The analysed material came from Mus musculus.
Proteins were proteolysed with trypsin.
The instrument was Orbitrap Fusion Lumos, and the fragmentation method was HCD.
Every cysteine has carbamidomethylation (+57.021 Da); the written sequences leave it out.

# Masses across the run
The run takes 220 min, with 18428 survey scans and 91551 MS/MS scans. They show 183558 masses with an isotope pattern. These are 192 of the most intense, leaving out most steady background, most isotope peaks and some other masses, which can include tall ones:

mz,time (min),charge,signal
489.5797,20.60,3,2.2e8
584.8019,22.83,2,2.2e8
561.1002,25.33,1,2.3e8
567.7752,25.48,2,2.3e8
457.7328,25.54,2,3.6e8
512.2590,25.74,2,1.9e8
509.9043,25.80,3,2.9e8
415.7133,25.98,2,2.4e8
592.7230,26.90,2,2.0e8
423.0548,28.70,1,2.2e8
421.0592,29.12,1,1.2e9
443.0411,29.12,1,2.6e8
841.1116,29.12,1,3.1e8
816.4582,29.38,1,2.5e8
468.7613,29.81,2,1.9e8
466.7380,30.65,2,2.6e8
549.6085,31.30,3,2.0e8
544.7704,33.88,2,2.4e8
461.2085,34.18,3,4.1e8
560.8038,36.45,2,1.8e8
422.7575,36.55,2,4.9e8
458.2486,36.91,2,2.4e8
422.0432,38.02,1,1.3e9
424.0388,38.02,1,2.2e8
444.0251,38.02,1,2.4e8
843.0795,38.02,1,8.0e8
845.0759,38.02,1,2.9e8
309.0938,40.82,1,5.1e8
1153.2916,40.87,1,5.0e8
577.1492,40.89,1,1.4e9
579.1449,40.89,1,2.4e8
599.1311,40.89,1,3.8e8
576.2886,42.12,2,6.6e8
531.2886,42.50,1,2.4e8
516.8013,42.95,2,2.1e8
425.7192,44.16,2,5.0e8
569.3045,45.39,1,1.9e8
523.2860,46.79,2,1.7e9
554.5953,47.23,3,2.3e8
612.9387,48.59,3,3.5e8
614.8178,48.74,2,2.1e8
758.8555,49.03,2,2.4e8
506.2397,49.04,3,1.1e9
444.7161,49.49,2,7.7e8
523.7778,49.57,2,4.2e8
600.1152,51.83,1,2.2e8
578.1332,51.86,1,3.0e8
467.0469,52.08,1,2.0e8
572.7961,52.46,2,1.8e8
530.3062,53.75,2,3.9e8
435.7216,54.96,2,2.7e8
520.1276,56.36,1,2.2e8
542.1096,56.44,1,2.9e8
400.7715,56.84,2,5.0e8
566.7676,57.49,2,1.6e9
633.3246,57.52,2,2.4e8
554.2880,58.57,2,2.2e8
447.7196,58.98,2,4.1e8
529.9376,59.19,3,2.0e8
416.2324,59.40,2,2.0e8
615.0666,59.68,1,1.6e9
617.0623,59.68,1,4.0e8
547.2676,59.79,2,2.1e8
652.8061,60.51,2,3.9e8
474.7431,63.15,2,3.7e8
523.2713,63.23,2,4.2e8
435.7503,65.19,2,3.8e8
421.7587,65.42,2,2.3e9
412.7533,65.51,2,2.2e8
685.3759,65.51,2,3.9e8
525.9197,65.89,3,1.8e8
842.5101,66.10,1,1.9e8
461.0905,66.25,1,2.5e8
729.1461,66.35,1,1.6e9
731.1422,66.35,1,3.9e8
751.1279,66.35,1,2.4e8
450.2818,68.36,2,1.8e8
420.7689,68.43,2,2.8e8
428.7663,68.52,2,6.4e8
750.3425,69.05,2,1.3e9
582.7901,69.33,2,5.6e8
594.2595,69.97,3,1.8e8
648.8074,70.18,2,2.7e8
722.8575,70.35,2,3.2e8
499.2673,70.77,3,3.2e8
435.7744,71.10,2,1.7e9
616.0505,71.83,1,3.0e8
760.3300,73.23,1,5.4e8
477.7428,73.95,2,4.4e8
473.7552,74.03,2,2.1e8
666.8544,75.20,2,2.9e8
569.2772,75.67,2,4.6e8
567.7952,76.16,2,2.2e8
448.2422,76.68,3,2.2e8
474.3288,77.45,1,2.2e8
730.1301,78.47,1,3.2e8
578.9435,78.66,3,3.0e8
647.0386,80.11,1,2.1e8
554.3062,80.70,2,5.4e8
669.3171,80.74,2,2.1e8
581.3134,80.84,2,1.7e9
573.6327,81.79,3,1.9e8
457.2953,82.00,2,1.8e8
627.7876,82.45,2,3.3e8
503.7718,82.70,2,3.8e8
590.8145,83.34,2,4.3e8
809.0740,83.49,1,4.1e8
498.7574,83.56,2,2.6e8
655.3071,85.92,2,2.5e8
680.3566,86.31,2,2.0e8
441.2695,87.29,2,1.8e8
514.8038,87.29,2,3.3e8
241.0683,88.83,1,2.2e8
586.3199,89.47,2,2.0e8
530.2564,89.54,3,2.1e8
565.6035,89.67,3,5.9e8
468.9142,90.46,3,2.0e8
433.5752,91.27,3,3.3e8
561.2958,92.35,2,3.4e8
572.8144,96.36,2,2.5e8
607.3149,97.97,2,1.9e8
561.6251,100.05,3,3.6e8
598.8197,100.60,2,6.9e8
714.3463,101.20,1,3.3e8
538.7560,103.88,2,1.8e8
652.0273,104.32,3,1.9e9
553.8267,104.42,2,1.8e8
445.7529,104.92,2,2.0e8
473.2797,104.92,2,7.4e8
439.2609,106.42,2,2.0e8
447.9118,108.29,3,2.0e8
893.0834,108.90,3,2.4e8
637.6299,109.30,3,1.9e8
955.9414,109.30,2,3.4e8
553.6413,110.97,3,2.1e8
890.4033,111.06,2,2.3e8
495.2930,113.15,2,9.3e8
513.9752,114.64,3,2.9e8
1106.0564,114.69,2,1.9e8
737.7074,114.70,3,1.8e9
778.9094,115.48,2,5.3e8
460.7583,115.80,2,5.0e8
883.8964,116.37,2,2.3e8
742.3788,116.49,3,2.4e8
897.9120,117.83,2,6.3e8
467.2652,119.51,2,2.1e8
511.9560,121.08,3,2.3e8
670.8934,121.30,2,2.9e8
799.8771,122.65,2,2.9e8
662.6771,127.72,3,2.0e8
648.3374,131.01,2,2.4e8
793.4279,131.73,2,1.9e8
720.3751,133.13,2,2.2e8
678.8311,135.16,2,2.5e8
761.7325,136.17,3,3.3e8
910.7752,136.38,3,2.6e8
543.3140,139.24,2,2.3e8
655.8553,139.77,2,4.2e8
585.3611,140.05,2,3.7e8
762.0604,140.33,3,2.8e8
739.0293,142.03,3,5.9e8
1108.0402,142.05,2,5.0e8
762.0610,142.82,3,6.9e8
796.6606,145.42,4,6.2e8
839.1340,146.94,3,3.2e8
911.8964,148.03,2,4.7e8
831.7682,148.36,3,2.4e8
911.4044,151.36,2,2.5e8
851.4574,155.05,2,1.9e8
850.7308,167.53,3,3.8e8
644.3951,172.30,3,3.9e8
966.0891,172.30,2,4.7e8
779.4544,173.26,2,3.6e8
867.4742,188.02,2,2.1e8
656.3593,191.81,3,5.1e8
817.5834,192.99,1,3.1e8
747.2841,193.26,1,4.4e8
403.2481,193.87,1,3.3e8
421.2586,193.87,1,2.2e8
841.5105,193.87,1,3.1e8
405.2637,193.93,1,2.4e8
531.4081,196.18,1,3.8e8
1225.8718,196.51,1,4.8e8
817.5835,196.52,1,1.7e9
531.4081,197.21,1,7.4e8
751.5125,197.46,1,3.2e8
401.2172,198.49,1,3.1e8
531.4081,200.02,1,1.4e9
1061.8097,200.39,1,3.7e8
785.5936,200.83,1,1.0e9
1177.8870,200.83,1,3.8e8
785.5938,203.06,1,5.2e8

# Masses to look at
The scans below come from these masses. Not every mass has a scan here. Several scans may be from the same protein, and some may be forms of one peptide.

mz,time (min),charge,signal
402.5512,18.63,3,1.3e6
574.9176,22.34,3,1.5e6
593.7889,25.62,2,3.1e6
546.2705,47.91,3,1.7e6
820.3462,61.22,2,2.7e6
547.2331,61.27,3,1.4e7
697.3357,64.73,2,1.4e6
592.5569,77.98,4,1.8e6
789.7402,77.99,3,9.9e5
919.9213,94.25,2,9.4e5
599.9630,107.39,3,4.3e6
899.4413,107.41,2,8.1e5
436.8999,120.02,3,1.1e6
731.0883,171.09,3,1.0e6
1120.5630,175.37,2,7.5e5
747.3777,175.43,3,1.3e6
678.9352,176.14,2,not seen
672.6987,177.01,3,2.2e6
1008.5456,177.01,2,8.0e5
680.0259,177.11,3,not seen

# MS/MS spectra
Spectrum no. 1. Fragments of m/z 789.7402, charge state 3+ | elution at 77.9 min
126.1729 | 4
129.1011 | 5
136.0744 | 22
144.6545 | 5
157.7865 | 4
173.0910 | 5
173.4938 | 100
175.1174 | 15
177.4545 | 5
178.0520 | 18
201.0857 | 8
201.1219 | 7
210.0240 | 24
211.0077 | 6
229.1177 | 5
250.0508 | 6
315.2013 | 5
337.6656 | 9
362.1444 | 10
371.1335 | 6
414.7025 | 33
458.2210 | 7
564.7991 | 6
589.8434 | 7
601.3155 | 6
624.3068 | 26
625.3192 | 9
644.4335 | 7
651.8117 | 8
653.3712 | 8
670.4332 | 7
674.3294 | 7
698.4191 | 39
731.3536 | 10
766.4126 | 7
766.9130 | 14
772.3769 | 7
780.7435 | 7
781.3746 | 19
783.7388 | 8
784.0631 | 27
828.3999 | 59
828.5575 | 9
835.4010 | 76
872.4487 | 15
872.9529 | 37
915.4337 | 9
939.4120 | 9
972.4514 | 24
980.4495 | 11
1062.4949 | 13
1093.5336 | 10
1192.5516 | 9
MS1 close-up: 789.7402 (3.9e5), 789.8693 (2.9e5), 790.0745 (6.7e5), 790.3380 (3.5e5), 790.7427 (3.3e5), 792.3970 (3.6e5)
Peak labels: 175.1174 y1 | 624.3068 y5 | 653.3712 b11²⁺ | 698.4191 b6 | 766.4126 b13²⁺ | 783.7388 precursor-H2O³⁺ | 784.0631 precursor-NH3³⁺ | 835.4010 y14²⁺ | 872.4487 b15²⁺ | 1062.4949 y9
Top candidate: RLISVEPRPEQPEPDFQSSR (probable)
From: Unconventional myosin-Ig (Myo1g, Q5SUA5)

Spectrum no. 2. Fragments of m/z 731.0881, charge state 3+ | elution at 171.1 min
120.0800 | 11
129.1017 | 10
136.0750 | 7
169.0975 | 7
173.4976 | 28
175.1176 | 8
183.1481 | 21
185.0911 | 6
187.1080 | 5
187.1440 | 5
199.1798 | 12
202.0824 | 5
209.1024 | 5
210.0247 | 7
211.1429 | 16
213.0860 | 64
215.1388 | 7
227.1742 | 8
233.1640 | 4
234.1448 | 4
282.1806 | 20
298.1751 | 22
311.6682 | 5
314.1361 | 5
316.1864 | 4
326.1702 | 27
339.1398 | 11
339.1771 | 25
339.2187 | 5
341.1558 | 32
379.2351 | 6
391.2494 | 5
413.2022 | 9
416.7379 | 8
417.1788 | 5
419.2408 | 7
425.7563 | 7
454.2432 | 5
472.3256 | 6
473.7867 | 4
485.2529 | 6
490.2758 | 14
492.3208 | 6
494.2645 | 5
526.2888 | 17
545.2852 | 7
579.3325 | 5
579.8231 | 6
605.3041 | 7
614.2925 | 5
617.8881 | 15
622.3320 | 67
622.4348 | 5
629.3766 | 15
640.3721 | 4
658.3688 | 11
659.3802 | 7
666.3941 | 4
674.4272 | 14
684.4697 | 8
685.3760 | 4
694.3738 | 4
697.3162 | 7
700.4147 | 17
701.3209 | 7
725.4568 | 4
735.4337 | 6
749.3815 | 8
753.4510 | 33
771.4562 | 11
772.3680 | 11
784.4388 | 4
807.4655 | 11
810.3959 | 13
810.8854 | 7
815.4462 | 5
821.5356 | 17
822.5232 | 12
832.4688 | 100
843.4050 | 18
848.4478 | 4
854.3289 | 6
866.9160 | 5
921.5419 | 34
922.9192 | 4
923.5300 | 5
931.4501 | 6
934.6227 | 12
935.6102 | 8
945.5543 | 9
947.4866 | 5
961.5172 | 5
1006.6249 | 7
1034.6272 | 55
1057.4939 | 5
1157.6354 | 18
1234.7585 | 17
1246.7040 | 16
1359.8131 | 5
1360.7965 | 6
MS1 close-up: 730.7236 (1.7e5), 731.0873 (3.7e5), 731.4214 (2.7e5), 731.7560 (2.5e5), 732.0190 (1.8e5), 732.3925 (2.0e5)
Peak labels: 211.1429 b2-NH3 | 282.1806 internal-LPA | 298.1751 internal-VPT | 311.6682 y6²⁺ | 314.1361 internal-PTD | 326.1702 internal-LPD | 341.1558 y3 | 379.2351 internal-PALP | 413.2022 internal-VPTD | 416.7379 y8²⁺ | 419.2408 internal-PAIH | 425.7563 b8²⁺ | 454.2432 y4 | 490.2758 internal-PAIHA | 492.3208 internal-PLPAI | 494.2645 internal-PALPD | 526.2888 internal-PTDVL | 605.3041 y6-NH3 | 622.3320 y6 | 629.3766 internal-PLPAIH | 640.3721 b6 | 725.4568 a7 | 753.4510 b7 | 815.4462 y8-NH3 | 832.4688 y8 | 921.5419 b9 | 945.5543 y9 | 1006.6249 a10 | 1034.6272 b10 | 1157.6354 y11 | 1246.7040 b12
Top candidate: KVPTDVLPALPDIPLPAIHAN (secure)
From: Elongin-A (Eloa, Q8CB77)

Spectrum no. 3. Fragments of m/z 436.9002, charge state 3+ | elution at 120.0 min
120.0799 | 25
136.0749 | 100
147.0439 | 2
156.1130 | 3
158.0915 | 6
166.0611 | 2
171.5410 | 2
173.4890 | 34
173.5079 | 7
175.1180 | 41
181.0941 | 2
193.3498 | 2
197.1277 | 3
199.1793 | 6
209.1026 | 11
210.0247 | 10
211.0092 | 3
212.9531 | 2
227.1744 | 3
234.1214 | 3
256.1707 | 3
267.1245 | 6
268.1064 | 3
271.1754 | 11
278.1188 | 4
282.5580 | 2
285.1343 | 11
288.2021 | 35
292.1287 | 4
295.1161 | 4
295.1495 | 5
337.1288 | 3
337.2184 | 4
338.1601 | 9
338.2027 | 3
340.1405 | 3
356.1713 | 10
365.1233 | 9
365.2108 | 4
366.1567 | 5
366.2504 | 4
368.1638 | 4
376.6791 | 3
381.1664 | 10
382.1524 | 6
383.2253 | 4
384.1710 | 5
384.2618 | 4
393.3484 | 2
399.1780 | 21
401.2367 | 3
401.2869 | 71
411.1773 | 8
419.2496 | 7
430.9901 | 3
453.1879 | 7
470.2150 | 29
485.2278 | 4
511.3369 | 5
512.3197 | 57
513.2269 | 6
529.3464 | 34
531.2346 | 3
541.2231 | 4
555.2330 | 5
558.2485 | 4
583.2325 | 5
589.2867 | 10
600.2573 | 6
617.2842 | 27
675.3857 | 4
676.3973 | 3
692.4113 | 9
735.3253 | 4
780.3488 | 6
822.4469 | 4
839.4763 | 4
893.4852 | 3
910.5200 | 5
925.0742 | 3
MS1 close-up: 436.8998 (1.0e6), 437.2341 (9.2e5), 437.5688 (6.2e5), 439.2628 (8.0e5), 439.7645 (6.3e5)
Peak labels: 120.0799 imm(F) | 136.0749 imm(Y) | 158.0915 y1-NH3 | 175.1180 y1 | 199.1793 internal-LL-CO | 209.1026 internal-HA | 227.1744 internal-LL | 234.1214 a2 | 271.1754 y2-NH3 | 285.1343 internal-FH | 288.2021 y2 | 292.1287 internal-YQ | 356.1713 internal-FHA | 381.1664 b3-H2O | 382.1524 b3-NH3 | 384.2618 y3-NH3 | 399.1780 b3 | 401.2869 y3 | 453.1879 b4-NH3 | 470.2150 b4 | 511.3369 y4-H2O | 512.3197 y4-NH3 | 529.3464 y4 | 589.2867 a5 | 600.2573 b5-NH3 | 617.2842 b5 | 675.3857 y5-NH3 | 692.4113 y5 | 780.3488 b6 | 822.4469 y6-NH3 | 839.4763 y6 | 893.4852 y7-NH3 | 910.5200 y7
Top candidate: NFHAFYQLLR (secure)
From: Unconventional myosin-Ig (Myo1g, Q5SUA5)

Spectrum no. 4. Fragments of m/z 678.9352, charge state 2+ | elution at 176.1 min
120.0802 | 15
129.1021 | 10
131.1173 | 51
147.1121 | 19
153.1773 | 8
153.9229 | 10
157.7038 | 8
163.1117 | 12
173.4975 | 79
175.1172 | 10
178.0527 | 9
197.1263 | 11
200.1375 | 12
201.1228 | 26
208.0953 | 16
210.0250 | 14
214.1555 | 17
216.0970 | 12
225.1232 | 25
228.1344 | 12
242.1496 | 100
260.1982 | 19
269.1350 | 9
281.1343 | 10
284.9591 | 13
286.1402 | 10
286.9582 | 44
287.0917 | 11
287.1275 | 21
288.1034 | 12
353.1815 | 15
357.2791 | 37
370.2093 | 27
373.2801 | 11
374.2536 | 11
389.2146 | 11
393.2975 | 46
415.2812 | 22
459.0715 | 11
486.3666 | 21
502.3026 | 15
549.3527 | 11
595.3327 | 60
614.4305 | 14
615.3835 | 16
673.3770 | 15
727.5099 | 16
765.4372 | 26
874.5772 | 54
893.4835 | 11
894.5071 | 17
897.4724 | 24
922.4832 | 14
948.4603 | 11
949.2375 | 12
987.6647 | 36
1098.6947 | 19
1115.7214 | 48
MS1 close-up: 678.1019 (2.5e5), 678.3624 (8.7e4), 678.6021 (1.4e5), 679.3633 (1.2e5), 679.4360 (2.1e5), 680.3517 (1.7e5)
Peak labels: 120.0802 imm(F) | 129.1021 y1-H2O | 147.1121 y1 | 214.1555 a2 | 225.1232 b2-NH3 | 242.1496 b2 | 260.1982 y2 | 353.1815 b3-NH3 | 370.2093 b3 | 373.2801 y3 | 486.3666 y4 | 502.3026 internal-QLFI | 614.4305 y5 | 727.5099 y6 | 874.5772 y7 | 987.6647 y8 | 1098.6947 y9-NH3 | 1115.7214 y9
Top candidate: LQQLFIQLILK (secure)
From: Unconventional myosin-Ig (Myo1g, Q5SUA5)

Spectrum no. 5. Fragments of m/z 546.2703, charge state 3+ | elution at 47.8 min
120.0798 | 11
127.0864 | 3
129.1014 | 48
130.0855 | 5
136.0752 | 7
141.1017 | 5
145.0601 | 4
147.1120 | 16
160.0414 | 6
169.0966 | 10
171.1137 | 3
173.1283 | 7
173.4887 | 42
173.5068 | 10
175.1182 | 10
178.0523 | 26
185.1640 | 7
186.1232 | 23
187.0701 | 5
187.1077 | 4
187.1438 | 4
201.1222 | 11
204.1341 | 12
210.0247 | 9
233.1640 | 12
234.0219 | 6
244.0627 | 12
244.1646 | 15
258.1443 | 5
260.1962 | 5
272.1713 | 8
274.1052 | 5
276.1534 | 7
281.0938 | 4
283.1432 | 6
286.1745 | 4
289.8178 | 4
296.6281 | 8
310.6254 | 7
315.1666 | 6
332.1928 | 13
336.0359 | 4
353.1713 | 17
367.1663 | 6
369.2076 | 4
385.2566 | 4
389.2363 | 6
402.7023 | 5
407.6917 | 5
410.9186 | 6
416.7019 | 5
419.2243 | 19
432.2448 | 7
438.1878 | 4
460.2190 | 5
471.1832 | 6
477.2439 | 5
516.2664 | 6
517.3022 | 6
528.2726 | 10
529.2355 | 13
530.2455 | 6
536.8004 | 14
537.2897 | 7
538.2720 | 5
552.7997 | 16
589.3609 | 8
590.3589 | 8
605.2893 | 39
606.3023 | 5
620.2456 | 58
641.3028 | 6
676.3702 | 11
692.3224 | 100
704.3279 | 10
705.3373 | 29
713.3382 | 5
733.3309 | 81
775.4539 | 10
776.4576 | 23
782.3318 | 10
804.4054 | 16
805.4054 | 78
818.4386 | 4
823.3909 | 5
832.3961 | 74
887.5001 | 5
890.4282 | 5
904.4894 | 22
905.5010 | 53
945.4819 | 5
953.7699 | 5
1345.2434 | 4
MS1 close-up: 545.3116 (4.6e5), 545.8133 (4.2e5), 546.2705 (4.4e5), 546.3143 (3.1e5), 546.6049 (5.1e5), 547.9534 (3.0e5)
Peak labels: 129.1014 y1-H2O | 130.0855 y1-NH3 | 145.0601 internal-SG | 147.1120 y1 | 173.1283 internal-IS-CO | 186.1232 y2-H2O | 187.0701 internal-GE | 187.1077 y2-NH3 | 201.1222 internal-IS | 204.1341 y2 | 258.1443 y3-NH3 | 274.1052 internal-SGE | 310.6254 b5²⁺ | 315.1666 y4-NH3 | 332.1928 y4 | 367.1663 b6²⁺ | 407.6917 b7-H2O²⁺ | 416.7019 b7²⁺ | 419.2243 y5 | 460.2190 b4 | 605.2893 y7 | 620.2456 b5 | 692.3224 y8 | 705.3373 a6 | 733.3309 b6 | 804.4054 a7 | 805.4054 y9 | 832.3961 b7 | 945.4819 b8
Top candidate: SRDTCIVISGESGAGK (secure)
From: Unconventional myosin-Ig (Myo1g, Q5SUA5)

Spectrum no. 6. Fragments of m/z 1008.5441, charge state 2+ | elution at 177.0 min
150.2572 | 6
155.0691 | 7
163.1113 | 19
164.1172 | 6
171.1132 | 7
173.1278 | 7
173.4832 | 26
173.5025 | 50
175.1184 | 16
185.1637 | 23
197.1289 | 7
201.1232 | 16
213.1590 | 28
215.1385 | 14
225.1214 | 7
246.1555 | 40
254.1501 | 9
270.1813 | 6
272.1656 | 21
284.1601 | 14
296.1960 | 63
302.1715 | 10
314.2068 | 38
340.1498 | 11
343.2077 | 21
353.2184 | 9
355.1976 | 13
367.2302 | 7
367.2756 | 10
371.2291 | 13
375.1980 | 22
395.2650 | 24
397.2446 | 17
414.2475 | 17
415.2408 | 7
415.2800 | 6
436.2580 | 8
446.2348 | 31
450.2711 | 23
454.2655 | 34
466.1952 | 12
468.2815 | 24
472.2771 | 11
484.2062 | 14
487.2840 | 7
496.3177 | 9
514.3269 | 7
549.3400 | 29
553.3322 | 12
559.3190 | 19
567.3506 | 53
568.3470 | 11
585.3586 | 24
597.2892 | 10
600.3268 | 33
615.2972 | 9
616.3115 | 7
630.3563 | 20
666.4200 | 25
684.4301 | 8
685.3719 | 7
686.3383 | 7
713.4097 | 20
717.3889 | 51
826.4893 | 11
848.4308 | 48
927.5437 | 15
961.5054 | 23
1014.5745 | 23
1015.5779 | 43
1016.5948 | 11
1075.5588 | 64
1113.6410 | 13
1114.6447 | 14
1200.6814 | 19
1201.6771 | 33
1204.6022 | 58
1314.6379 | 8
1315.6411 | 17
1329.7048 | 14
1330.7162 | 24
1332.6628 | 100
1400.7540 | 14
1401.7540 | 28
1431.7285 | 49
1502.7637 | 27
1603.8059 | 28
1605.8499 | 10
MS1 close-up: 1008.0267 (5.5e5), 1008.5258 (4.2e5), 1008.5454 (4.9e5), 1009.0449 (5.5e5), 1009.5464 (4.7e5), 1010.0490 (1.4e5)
Peak labels: 171.1132 internal-AV | 173.1278 internal-TV-CO | 175.1184 y1 | 185.1637 a2 | 197.1289 internal-LT-H2O | 201.1232 internal-TV | 213.1590 b2 | 215.1385 internal-LT | 246.1555 y2 | 284.1601 internal-TVT-H2O | 296.1960 b3-H2O | 302.1715 internal-TVT | 314.2068 b3 | 371.2291 internal-VTAV | 375.1980 y3 | 395.2650 b4-H2O | 446.2348 y4 | 496.3177 b5-H2O | 514.3269 b5 | 559.3190 y5 | 567.3506 b6-H2O | 585.3586 b6 | 630.3563 y6 | 666.4200 b7-H2O | 684.4301 b7 | 717.3889 y7 | 848.4308 y8 | 961.5054 y9 | 1075.5588 y10 | 1204.6022 y11 | 1314.6379 y12-H2O | 1315.6411 y12-NH3 | 1332.6628 y12 | 1431.7285 y13 | 1502.7637 y14 | 1603.8059 y15
Top candidate: VLTVTAVQENLMSALAEAR (secure)
From: Trifunctional purine biosynthetic protein adenosine-3 (Gart, Q64737)
Likely co-fragmented peptide: ELDSGLAESVSTLIWAAPR (2+), giving 343.2077 y3 | 414.2475 y4 | 600.3268 y5 | 615.2972 b6 | 686.3383 b7 | 713.4097 y6 | 826.4893 y7 | 927.5437 y8 | 1014.5745 y9 | 1113.6410 y10 | 1400.7540 y13

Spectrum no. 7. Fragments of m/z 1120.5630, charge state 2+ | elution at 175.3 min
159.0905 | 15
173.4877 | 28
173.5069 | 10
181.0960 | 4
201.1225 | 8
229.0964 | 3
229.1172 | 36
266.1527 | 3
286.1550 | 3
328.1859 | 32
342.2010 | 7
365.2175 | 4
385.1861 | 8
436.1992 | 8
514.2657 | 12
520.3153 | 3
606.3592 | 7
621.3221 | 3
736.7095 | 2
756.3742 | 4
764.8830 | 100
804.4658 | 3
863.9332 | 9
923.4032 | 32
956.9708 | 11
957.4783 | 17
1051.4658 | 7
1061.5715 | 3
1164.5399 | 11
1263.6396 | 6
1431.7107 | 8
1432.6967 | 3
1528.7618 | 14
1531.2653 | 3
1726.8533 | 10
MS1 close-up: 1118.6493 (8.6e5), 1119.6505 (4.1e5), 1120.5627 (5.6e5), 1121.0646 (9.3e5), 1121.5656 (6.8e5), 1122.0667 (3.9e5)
Peak labels: 159.0905 imm(W) | 201.1225 a2 | 229.1172 b2 | 286.1550 internal-VW | 328.1859 b3 | 365.2175 internal-PPAV | 385.1861 internal-WPT | 436.1992 y3 | 514.2657 b4 | 606.3592 internal-PPAVLQ | 756.3742 y13-NH3²⁺ | 764.8830 y13²⁺ | 863.9332 y15²⁺ | 923.4032 y7 | 956.9708 y16²⁺ | 957.4783 y16²⁺ M+1 | 1051.4658 y8 | 1164.5399 y9 | 1431.7107 y12 | 1528.7618 y13 | 1726.8533 y15
Top candidate: DLVWPTPPAVLQPFQDTCR (secure)
From: Unconventional myosin-Ig (Myo1g, Q5SUA5)

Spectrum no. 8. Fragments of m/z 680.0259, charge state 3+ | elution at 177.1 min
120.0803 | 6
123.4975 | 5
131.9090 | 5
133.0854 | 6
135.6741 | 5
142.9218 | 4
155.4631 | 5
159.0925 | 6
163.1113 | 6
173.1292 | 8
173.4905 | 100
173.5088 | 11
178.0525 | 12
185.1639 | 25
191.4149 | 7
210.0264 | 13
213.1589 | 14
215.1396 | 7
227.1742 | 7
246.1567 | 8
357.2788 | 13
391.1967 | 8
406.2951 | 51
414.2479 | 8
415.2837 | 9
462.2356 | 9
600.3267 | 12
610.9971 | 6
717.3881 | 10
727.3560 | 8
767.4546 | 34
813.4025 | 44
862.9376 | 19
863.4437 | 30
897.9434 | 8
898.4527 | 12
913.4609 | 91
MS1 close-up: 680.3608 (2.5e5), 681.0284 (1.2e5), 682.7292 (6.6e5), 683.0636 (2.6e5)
Peak labels: 185.1639 a2 | 213.1589 b2 | 246.1567 y2 | 717.3881 y7 | 727.3560 y13²⁺ | 813.4025 y15²⁺ | 862.9376 y16²⁺ | 863.4437 y16²⁺ M+1 | 913.4609 y17²⁺
Top candidate: VLTVTAVQENLMSALAEAR with a sodium ion in place of a proton (+21.982 Da); the site is not settled (uncertain)
From: Trifunctional purine biosynthetic protein adenosine-3 (Gart, Q64737), if the peptide is right

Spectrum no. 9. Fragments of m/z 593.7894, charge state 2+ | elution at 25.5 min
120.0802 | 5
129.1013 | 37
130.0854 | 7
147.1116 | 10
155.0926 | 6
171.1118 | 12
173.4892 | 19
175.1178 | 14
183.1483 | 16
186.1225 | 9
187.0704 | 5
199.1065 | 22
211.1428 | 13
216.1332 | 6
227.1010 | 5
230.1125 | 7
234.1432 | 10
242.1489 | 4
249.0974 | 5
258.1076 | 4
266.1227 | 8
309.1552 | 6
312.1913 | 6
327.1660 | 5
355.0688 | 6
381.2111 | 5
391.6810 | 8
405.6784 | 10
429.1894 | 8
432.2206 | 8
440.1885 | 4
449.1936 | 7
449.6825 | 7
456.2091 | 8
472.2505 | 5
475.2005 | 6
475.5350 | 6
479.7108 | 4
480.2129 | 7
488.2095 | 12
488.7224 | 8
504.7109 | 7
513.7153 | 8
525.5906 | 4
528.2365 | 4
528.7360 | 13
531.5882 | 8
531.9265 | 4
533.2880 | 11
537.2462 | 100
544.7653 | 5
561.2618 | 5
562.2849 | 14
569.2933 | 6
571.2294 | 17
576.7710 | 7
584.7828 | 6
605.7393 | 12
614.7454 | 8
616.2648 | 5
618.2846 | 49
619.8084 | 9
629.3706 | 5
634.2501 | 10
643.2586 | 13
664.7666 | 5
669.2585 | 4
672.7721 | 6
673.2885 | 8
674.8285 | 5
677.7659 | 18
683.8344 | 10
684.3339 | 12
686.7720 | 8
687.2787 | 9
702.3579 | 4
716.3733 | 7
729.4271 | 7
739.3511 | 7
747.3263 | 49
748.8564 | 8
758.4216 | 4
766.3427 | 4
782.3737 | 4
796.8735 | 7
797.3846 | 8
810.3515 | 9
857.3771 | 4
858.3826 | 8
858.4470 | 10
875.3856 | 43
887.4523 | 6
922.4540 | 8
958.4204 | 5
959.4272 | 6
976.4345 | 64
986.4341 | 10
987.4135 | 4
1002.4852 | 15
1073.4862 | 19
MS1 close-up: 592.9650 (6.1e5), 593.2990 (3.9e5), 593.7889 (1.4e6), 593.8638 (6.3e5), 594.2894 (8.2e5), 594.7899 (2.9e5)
Peak labels: 171.1118 internal-PT-CO | 175.1178 y1 | 183.1483 a2 | 187.0704 internal-EG | 199.1065 internal-PT | 211.1428 b2 | 230.1125 internal-TQ | 258.1076 internal-QE | 309.1552 internal-PTQ-H2O | 312.1913 b3 | 327.1660 internal-PTQ | 429.1894 y7-H2O²⁺ | 432.2206 y3 | 456.2091 internal-PTQE | 479.7108 y8-H2O²⁺ | 488.7224 y8²⁺ | 528.2365 y9-H2O²⁺ | 528.7360 y9-NH3²⁺ | 537.2462 y9²⁺ | 561.2618 y4 | 569.2933 b5 | 584.7828 precursor-H2O²⁺ | 618.2846 y5 | 747.3263 y6 | 857.3771 y7-H2O | 875.3856 y7 | 958.4204 y8-H2O | 959.4272 y8-H2O M+1 | 976.4345 y8 | 1073.4862 y9
Top candidate: LPTQEGEQER (secure)
From: Solute carrier family 35 member F6 (Slc35f6, Q8VE96)

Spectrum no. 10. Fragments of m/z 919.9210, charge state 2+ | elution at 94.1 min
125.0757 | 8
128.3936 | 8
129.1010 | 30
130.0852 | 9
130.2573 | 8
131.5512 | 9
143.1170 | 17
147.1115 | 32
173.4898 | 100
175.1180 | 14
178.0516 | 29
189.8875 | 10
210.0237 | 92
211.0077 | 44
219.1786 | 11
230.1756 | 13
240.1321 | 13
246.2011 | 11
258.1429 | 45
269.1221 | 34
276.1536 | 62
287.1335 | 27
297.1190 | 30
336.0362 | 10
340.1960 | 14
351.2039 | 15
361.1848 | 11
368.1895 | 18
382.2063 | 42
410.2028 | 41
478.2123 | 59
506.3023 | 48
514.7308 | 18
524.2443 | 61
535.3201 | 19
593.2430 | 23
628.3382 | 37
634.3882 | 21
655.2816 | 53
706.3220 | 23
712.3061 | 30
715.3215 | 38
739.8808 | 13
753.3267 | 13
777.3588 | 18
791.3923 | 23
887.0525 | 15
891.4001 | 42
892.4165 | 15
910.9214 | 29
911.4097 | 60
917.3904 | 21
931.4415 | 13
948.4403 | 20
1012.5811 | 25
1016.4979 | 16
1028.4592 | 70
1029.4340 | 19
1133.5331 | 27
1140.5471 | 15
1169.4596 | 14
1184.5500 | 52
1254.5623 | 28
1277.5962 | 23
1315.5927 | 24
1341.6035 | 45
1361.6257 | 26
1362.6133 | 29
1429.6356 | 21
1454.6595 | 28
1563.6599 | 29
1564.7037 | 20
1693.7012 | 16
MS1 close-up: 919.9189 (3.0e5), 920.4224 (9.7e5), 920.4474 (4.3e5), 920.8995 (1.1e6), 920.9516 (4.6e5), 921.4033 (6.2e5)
Peak labels: 129.1010 y1-H2O | 130.0852 y1-NH3 | 147.1115 y1 | 258.1429 y2-H2O | 269.1221 a4 | 276.1536 y2 | 297.1190 b4 | 382.2063 a5 | 410.2028 b5 | 478.2123 y4 | 514.7308 y9²⁺ | 524.2443 b6 | 593.2430 y5 | 655.2816 b7 | 706.3220 y6 | 712.3061 b8 | 715.3215 y13²⁺ | 777.3588 y7 | 891.4001 y8 | 910.9214 precursor-H2O²⁺ | 911.4097 precursor-NH3²⁺ | 948.4403 b10 | 1028.4592 y9 | 1184.5500 y11 | 1315.5927 y12 | 1361.6257 b14 | 1429.6356 y13 | 1563.6599 b16
Top candidate: [Gln->pyro-Glu]-QGAGLNMGVHNALDSDEK (secure)
From: Unconventional myosin-Ig (Myo1g, Q5SUA5)

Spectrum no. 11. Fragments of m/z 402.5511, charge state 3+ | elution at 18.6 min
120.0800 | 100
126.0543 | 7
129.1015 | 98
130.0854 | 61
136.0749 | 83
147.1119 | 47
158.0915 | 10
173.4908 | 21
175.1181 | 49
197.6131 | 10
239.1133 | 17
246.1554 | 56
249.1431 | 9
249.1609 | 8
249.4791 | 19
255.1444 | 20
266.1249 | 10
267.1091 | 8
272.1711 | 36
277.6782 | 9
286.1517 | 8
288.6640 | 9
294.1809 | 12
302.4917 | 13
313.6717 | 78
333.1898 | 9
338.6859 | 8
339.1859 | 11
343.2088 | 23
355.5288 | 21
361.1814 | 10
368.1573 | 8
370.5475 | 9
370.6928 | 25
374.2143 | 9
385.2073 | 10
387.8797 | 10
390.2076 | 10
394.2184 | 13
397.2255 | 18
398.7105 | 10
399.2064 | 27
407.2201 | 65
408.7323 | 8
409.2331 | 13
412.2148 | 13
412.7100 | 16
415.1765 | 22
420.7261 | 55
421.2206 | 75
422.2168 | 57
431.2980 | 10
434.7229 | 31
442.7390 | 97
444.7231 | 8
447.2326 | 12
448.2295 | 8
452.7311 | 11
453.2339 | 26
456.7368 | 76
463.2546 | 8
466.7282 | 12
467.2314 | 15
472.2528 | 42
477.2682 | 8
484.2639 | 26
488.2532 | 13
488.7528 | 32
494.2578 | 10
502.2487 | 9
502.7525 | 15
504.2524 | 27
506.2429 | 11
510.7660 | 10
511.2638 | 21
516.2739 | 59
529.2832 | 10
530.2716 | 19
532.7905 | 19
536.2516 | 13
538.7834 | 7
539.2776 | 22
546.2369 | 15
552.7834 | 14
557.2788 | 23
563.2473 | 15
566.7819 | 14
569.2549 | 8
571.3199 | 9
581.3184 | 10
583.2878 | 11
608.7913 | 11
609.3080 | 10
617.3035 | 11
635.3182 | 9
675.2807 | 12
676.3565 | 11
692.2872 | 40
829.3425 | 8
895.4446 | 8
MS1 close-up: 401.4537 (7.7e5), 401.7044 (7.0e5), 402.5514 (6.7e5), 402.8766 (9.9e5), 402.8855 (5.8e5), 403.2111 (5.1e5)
Peak labels: 120.0800 imm(F) | 129.1015 y1-H2O | 130.0854 y1-NH3 | 147.1119 y1 | 294.1809 y2 | 313.6717 b5²⁺ | 370.6928 b6²⁺ | 397.2255 b3-NH3 | 412.2148 b7-H2O²⁺ | 412.7100 b7-NH3²⁺ | 421.2206 b7²⁺ | 448.2295 b8-NH3²⁺ | 456.7368 b8²⁺ | 530.2716 b9²⁺ | 609.3080 b5-NH3 | 895.4446 b8-NH3
Top candidate: TRRPDNTAFK (secure)
From: Cell cycle control protein 50A (Tmem30a, Q8VEK0)

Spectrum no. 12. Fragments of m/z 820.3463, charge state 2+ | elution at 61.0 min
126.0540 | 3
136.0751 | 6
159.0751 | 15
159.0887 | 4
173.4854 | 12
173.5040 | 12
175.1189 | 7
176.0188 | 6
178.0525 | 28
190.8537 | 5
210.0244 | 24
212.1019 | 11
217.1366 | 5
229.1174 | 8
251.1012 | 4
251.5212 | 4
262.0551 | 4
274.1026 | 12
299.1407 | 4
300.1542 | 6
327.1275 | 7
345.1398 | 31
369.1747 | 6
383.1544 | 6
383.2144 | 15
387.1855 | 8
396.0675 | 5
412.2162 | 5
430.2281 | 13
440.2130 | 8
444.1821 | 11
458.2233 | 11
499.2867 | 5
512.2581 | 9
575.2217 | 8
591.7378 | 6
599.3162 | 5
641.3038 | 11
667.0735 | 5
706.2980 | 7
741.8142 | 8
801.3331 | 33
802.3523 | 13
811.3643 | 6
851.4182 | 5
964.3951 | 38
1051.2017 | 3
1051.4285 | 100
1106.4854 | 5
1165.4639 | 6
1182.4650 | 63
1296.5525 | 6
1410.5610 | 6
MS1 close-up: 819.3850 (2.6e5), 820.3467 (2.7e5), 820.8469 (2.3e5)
Peak labels: 136.0751 imm(Y) | 159.0751 b2 | 175.1189 y1 | 212.1019 b3-H2O | 229.1174 internal-DL | 251.1012 internal-SY | 274.1026 internal-SAD | 300.1542 internal-ADL | 327.1275 b4-H2O | 345.1398 b4 | 383.2144 y3 | 387.1855 internal-SADL | 430.2281 a5 | 440.2130 b5-H2O | 458.2233 b5 | 512.2581 y4 | 591.7378 y9²⁺ | 641.3038 y5 | 801.3331 y6 | 964.3951 y7 | 1051.4285 y8 | 1182.4650 y9
Top candidate: ASADLMSYCEEHAR (secure)
From: Guanine nucleotide-binding protein G(I)/G(S)/G(O) subunit gamma-12 (Gng12, Q9DAS9)

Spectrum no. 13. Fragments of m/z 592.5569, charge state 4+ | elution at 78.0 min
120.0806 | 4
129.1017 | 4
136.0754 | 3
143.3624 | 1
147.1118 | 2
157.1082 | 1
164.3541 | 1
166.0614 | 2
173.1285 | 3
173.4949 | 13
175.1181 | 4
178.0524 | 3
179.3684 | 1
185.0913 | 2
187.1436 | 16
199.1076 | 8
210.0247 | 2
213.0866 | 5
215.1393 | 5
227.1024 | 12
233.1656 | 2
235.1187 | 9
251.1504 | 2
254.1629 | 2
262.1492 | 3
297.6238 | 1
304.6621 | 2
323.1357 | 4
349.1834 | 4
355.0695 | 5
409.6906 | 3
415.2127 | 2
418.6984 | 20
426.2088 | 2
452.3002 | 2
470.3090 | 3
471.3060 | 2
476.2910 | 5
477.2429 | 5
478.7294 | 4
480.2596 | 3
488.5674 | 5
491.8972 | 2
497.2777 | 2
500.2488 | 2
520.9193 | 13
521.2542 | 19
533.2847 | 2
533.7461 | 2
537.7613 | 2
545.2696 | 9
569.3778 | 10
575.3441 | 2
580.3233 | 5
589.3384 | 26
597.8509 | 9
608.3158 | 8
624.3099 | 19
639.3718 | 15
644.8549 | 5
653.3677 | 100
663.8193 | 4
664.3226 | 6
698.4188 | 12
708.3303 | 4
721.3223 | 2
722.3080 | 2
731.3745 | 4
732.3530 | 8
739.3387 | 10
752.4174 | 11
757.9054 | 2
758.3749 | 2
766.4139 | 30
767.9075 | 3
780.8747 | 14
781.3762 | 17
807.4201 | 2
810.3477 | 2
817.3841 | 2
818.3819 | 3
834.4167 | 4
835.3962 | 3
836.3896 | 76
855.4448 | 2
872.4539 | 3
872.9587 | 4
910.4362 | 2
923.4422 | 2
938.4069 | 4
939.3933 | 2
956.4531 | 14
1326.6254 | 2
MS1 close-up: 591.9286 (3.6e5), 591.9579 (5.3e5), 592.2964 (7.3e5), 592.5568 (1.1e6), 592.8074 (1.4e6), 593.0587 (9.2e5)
Same neutral mass as scan 1, in a different charge state and at about the same time. Shared peaks include that scan's b6, b11²⁺, b13²⁺, b15²⁺, y1, y5 and y14²⁺.
Peak labels: 120.0806 imm(F) | 157.1082 y1-H2O | 175.1181 y1 | 185.0913 internal-PD-CO | 199.1076 internal-EP-CO | 213.0866 internal-PD | 227.1024 internal-EP | 254.1629 internal-PR | 262.1492 y2 | 349.1834 y3 | 409.6906 y7-H2O²⁺ | 418.6984 y7²⁺ | 452.3002 b4-H2O | 470.3090 b4 | 476.2910 b8²⁺ | 477.2429 y4 | 480.2596 internal-EPRP | 569.3778 b5 | 589.3384 b10²⁺ | 608.3158 internal-PRPEQ | 624.3099 y5 | 644.8549 b11-NH3²⁺ | 653.3677 b11²⁺ | 698.4188 b6 | 721.3223 y6-H2O | 722.3080 y6-NH3 | 739.3387 y6 | 757.9054 b13-NH3²⁺ | 766.4139 b13²⁺ | 818.3819 y7-H2O | 835.3962 y14²⁺ | 836.3896 y7 | 872.4539 b15²⁺ | 872.9587 b15²⁺ M+1
Top candidate: RLISVEPRPEQPEPDFQSSR (secure)
From: Unconventional myosin-Ig (Myo1g, Q5SUA5)

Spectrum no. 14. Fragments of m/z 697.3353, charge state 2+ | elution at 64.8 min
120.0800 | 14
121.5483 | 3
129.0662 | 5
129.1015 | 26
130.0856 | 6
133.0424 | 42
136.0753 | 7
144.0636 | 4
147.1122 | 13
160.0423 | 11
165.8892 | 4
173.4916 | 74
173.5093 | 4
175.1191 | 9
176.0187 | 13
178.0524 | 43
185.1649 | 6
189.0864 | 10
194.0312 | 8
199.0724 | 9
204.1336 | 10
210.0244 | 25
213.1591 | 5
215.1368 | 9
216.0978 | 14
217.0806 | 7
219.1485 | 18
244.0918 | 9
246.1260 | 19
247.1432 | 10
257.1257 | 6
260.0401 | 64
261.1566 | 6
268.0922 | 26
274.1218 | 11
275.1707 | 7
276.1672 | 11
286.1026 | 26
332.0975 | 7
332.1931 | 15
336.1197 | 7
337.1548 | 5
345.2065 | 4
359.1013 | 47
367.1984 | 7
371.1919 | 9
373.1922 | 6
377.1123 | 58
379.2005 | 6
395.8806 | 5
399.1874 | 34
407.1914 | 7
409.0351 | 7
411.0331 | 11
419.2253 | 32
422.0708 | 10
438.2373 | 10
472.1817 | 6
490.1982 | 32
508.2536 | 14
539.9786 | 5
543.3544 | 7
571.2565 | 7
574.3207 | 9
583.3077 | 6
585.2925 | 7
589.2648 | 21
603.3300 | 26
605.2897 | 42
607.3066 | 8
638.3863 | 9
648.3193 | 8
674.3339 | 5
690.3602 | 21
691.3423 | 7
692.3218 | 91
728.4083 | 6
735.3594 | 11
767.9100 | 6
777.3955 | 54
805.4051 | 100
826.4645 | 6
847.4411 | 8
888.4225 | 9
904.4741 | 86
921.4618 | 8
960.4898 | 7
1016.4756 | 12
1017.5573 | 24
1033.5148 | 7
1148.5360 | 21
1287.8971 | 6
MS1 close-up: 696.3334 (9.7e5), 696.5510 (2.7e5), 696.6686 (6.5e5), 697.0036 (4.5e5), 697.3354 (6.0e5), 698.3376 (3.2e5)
Against scan 5, this peptide measures about 243.13 Da lighter. The peaks in common include that scan's y1, y2, y4, y5, y7, y8 and y9. Shifted by that mass: scan 5's b4 to 217.0806 (b2 here), b5 to 377.1123 (b3 here), b6 to 490.1982 (b4 here), b7 to 589.2648 (b5 here).
Peak labels: 129.1015 y1-H2O | 130.0856 y1-NH3 | 133.0424 imm(C(cam)) | 147.1122 y1 | 189.0864 a2 | 199.0724 b2-H2O | 204.1336 y2 | 216.0978 internal-SGA | 217.0806 b2 | 275.1707 y3 | 332.1931 y4 | 359.1013 b3-H2O | 373.1922 internal-CIV | 377.1123 b3 | 419.2253 y5 | 472.1817 b4-H2O | 490.1982 b4 | 571.2565 b5-H2O | 589.2648 b5 | 605.2897 y7 | 692.3218 y8 | 805.4051 y9 | 904.4741 y10 | 1017.5573 y11
Top candidate: DTCIVISGESGAGK (secure)
From: Unconventional myosin-Ig (Myo1g, Q5SUA5)
Likely co-fragmented peptide: VFDQQSSPMVTR (2+), giving 175.1191 y1 | 247.1432 b2 | 276.1672 y2 | 603.3300 y5 | 690.3602 y6 | 777.3955 y7 | 1033.5148 y9 | 1148.5360 y10

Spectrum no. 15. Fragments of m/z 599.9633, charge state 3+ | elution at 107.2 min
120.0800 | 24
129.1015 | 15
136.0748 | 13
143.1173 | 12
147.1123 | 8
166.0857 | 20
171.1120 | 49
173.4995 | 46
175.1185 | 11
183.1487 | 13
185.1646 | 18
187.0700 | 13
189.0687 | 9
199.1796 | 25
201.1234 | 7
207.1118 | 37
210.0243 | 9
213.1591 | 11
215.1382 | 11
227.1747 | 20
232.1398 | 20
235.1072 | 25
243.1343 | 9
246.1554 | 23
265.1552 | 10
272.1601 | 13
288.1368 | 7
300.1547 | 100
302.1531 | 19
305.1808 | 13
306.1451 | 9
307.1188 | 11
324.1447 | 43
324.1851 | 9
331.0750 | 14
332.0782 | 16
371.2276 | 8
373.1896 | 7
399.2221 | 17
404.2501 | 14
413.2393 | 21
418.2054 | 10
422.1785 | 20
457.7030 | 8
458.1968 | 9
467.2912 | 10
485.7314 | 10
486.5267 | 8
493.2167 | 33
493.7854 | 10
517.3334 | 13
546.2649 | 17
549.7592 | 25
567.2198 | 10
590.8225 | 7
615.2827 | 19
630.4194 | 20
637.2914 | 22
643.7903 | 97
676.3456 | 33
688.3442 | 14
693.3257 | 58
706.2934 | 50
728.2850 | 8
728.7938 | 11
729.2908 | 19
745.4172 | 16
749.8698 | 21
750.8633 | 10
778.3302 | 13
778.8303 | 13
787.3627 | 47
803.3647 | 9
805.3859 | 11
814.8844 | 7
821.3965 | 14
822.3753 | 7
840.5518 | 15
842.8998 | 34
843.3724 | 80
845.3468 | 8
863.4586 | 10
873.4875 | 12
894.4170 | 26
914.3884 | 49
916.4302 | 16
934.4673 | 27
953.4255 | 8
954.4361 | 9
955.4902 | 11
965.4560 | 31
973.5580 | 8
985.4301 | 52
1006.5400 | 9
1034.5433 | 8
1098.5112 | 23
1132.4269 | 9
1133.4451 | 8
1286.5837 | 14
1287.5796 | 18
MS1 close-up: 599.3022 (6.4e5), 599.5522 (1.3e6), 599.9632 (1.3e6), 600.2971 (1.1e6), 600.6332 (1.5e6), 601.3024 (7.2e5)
Peak labels: 143.1173 a2 | 171.1120 b2 | 175.1185 y1 | 232.1398 y2 | 272.1601 a3 | 288.1368 internal-VGM | 300.1547 b3 | 302.1531 internal-GML | 373.1896 internal-GMLA | 399.2221 internal-GELV | 413.2393 b4 | 418.2054 y4 | 422.1785 y7²⁺ | 457.7030 y8²⁺ | 493.2167 y9²⁺ | 546.2649 y5 | 549.7592 y10²⁺ | 615.2827 y11²⁺ | 643.7903 y12²⁺ | 693.3257 y13²⁺ | 706.2934 y6 | 749.8698 y14²⁺ | 805.3859 y15-H2O²⁺ | 842.8998 y16²⁺ | 914.3884 y8 | 985.4301 y9 | 1098.5112 y10 | 1286.5837 y12 | 1287.5796 y12 M+1
Top candidate: IGELVGMLAAHCQGEGR (secure)
From: Unconventional myosin-Ig (Myo1g, Q5SUA5)

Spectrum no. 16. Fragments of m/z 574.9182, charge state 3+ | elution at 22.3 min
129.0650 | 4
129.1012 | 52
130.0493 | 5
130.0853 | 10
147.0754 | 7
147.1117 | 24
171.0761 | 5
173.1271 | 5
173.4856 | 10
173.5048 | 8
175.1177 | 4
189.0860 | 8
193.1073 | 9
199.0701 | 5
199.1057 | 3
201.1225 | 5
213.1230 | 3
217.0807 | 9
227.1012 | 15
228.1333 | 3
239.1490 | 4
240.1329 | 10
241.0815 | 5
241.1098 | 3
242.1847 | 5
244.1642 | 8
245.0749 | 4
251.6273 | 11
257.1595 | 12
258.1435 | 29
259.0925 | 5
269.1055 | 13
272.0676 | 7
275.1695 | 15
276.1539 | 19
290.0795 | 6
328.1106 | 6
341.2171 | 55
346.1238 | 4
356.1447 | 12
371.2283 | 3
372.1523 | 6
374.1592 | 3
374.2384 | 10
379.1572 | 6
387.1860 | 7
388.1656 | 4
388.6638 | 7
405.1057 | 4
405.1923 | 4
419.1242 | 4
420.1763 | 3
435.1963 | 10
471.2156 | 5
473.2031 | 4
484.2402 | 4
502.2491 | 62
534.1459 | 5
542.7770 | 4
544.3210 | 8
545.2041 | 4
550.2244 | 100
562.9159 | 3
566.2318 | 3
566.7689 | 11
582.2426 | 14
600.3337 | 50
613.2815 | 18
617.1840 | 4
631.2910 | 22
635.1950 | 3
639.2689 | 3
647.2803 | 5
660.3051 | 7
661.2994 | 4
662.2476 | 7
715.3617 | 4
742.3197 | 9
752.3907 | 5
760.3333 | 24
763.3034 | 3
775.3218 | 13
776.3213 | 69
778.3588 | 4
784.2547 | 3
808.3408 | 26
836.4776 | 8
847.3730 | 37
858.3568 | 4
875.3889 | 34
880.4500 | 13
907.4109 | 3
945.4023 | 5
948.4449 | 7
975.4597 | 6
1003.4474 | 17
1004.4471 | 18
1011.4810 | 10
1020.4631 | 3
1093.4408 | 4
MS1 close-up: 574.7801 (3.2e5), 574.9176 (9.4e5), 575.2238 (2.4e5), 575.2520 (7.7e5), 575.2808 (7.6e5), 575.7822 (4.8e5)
Peak labels: 129.1012 y1-H2O | 130.0853 y1-NH3 | 147.1117 y1 | 242.1847 b2 | 251.6273 y4²⁺ | 258.1435 y2-H2O | 276.1539 y2 | 328.1106 internal-EDT-H2O | 346.1238 internal-EDT | 356.1447 internal-EEP | 371.2283 b3 | 372.1523 y6-NH3²⁺ | 379.1572 b6-H2O²⁺ | 387.1860 y3-H2O | 388.1656 b6²⁺ | 405.1057 internal-CED | 405.1923 y3 | 419.1242 internal-ECE | 473.2031 b8-H2O²⁺ | 484.2402 y4-H2O | 502.2491 y4 | 534.1459 internal-ECED | 613.2815 y5-H2O | 631.2910 y5 | 660.3051 b5 | 742.3197 y6-H2O | 760.3333 y6 | 775.3218 b6 | 847.3730 y7 | 858.3568 b7-H2O | 945.4023 b8-H2O
Top candidate: LKECEDTSEEPEEK (secure)
From: Large neutral amino acids transporter small subunit 4 (Slc43a2, Q8CGA3)
Likely co-fragmented peptide: RYDDPEVQK (2+), giving 275.1695 y2 | 374.2384 y3 | 435.1963 b3 | 550.2244 b4 | 600.3337 y5 | 715.3617 y6 | 776.3213 b6 | 875.3889 b7 | 1003.4474 b8

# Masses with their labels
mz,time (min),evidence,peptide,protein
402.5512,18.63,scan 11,TRRPDNTAFK,Tmem30a
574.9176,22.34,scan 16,LKECEDTSEEPEEK,Slc43a2
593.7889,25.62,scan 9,LPTQEGEQER,Slc35f6
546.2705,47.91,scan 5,SRDTCIVISGESGAGK,Myo1g
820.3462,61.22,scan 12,ASADLMSYCEEHAR,Gng12
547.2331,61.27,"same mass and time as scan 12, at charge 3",ASADLMSYCEEHAR,Gng12
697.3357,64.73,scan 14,DTCIVISGESGAGK,Myo1g
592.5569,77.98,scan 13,RLISVEPRPEQPEPDFQSSR,Myo1g
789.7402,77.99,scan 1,RLISVEPRPEQPEPDFQSSR,Myo1g
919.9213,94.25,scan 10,[Gln->pyro-Glu]-QGAGLNMGVHNALDSDEK,Myo1g
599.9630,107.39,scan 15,IGELVGMLAAHCQGEGR,Myo1g
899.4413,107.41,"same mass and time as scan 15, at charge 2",IGELVGMLAAHCQGEGR,Myo1g
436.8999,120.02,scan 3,NFHAFYQLLR,Myo1g
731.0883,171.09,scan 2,KVPTDVLPALPDIPLPAIHAN,Eloa
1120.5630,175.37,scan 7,DLVWPTPPAVLQPFQDTCR,Myo1g
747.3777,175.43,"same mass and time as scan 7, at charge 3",DLVWPTPPAVLQPFQDTCR,Myo1g
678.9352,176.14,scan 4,LQQLFIQLILK,Myo1g
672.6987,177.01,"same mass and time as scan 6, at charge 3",VLTVTAVQENLMSALAEAR,Gart
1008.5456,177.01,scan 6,VLTVTAVQENLMSALAEAR,Gart
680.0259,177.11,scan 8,VLTVTAVQENLMSALAEAR with a sodium ion in place of a proton (+21.982 Da) (unlocalised) (only a guess),"Gart, if the peptide is right"

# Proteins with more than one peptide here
- Scans 1, 3, 4, 5, 7, 10, 13, 14 and 15: 8 peptides of Unconventional myosin-Ig (Myo1g, Q5SUA5). These scans cover residues 99-114, 206-215, 239-256, 425-435, 777-795, 960-976 and 995-1014 of its 1024 residues.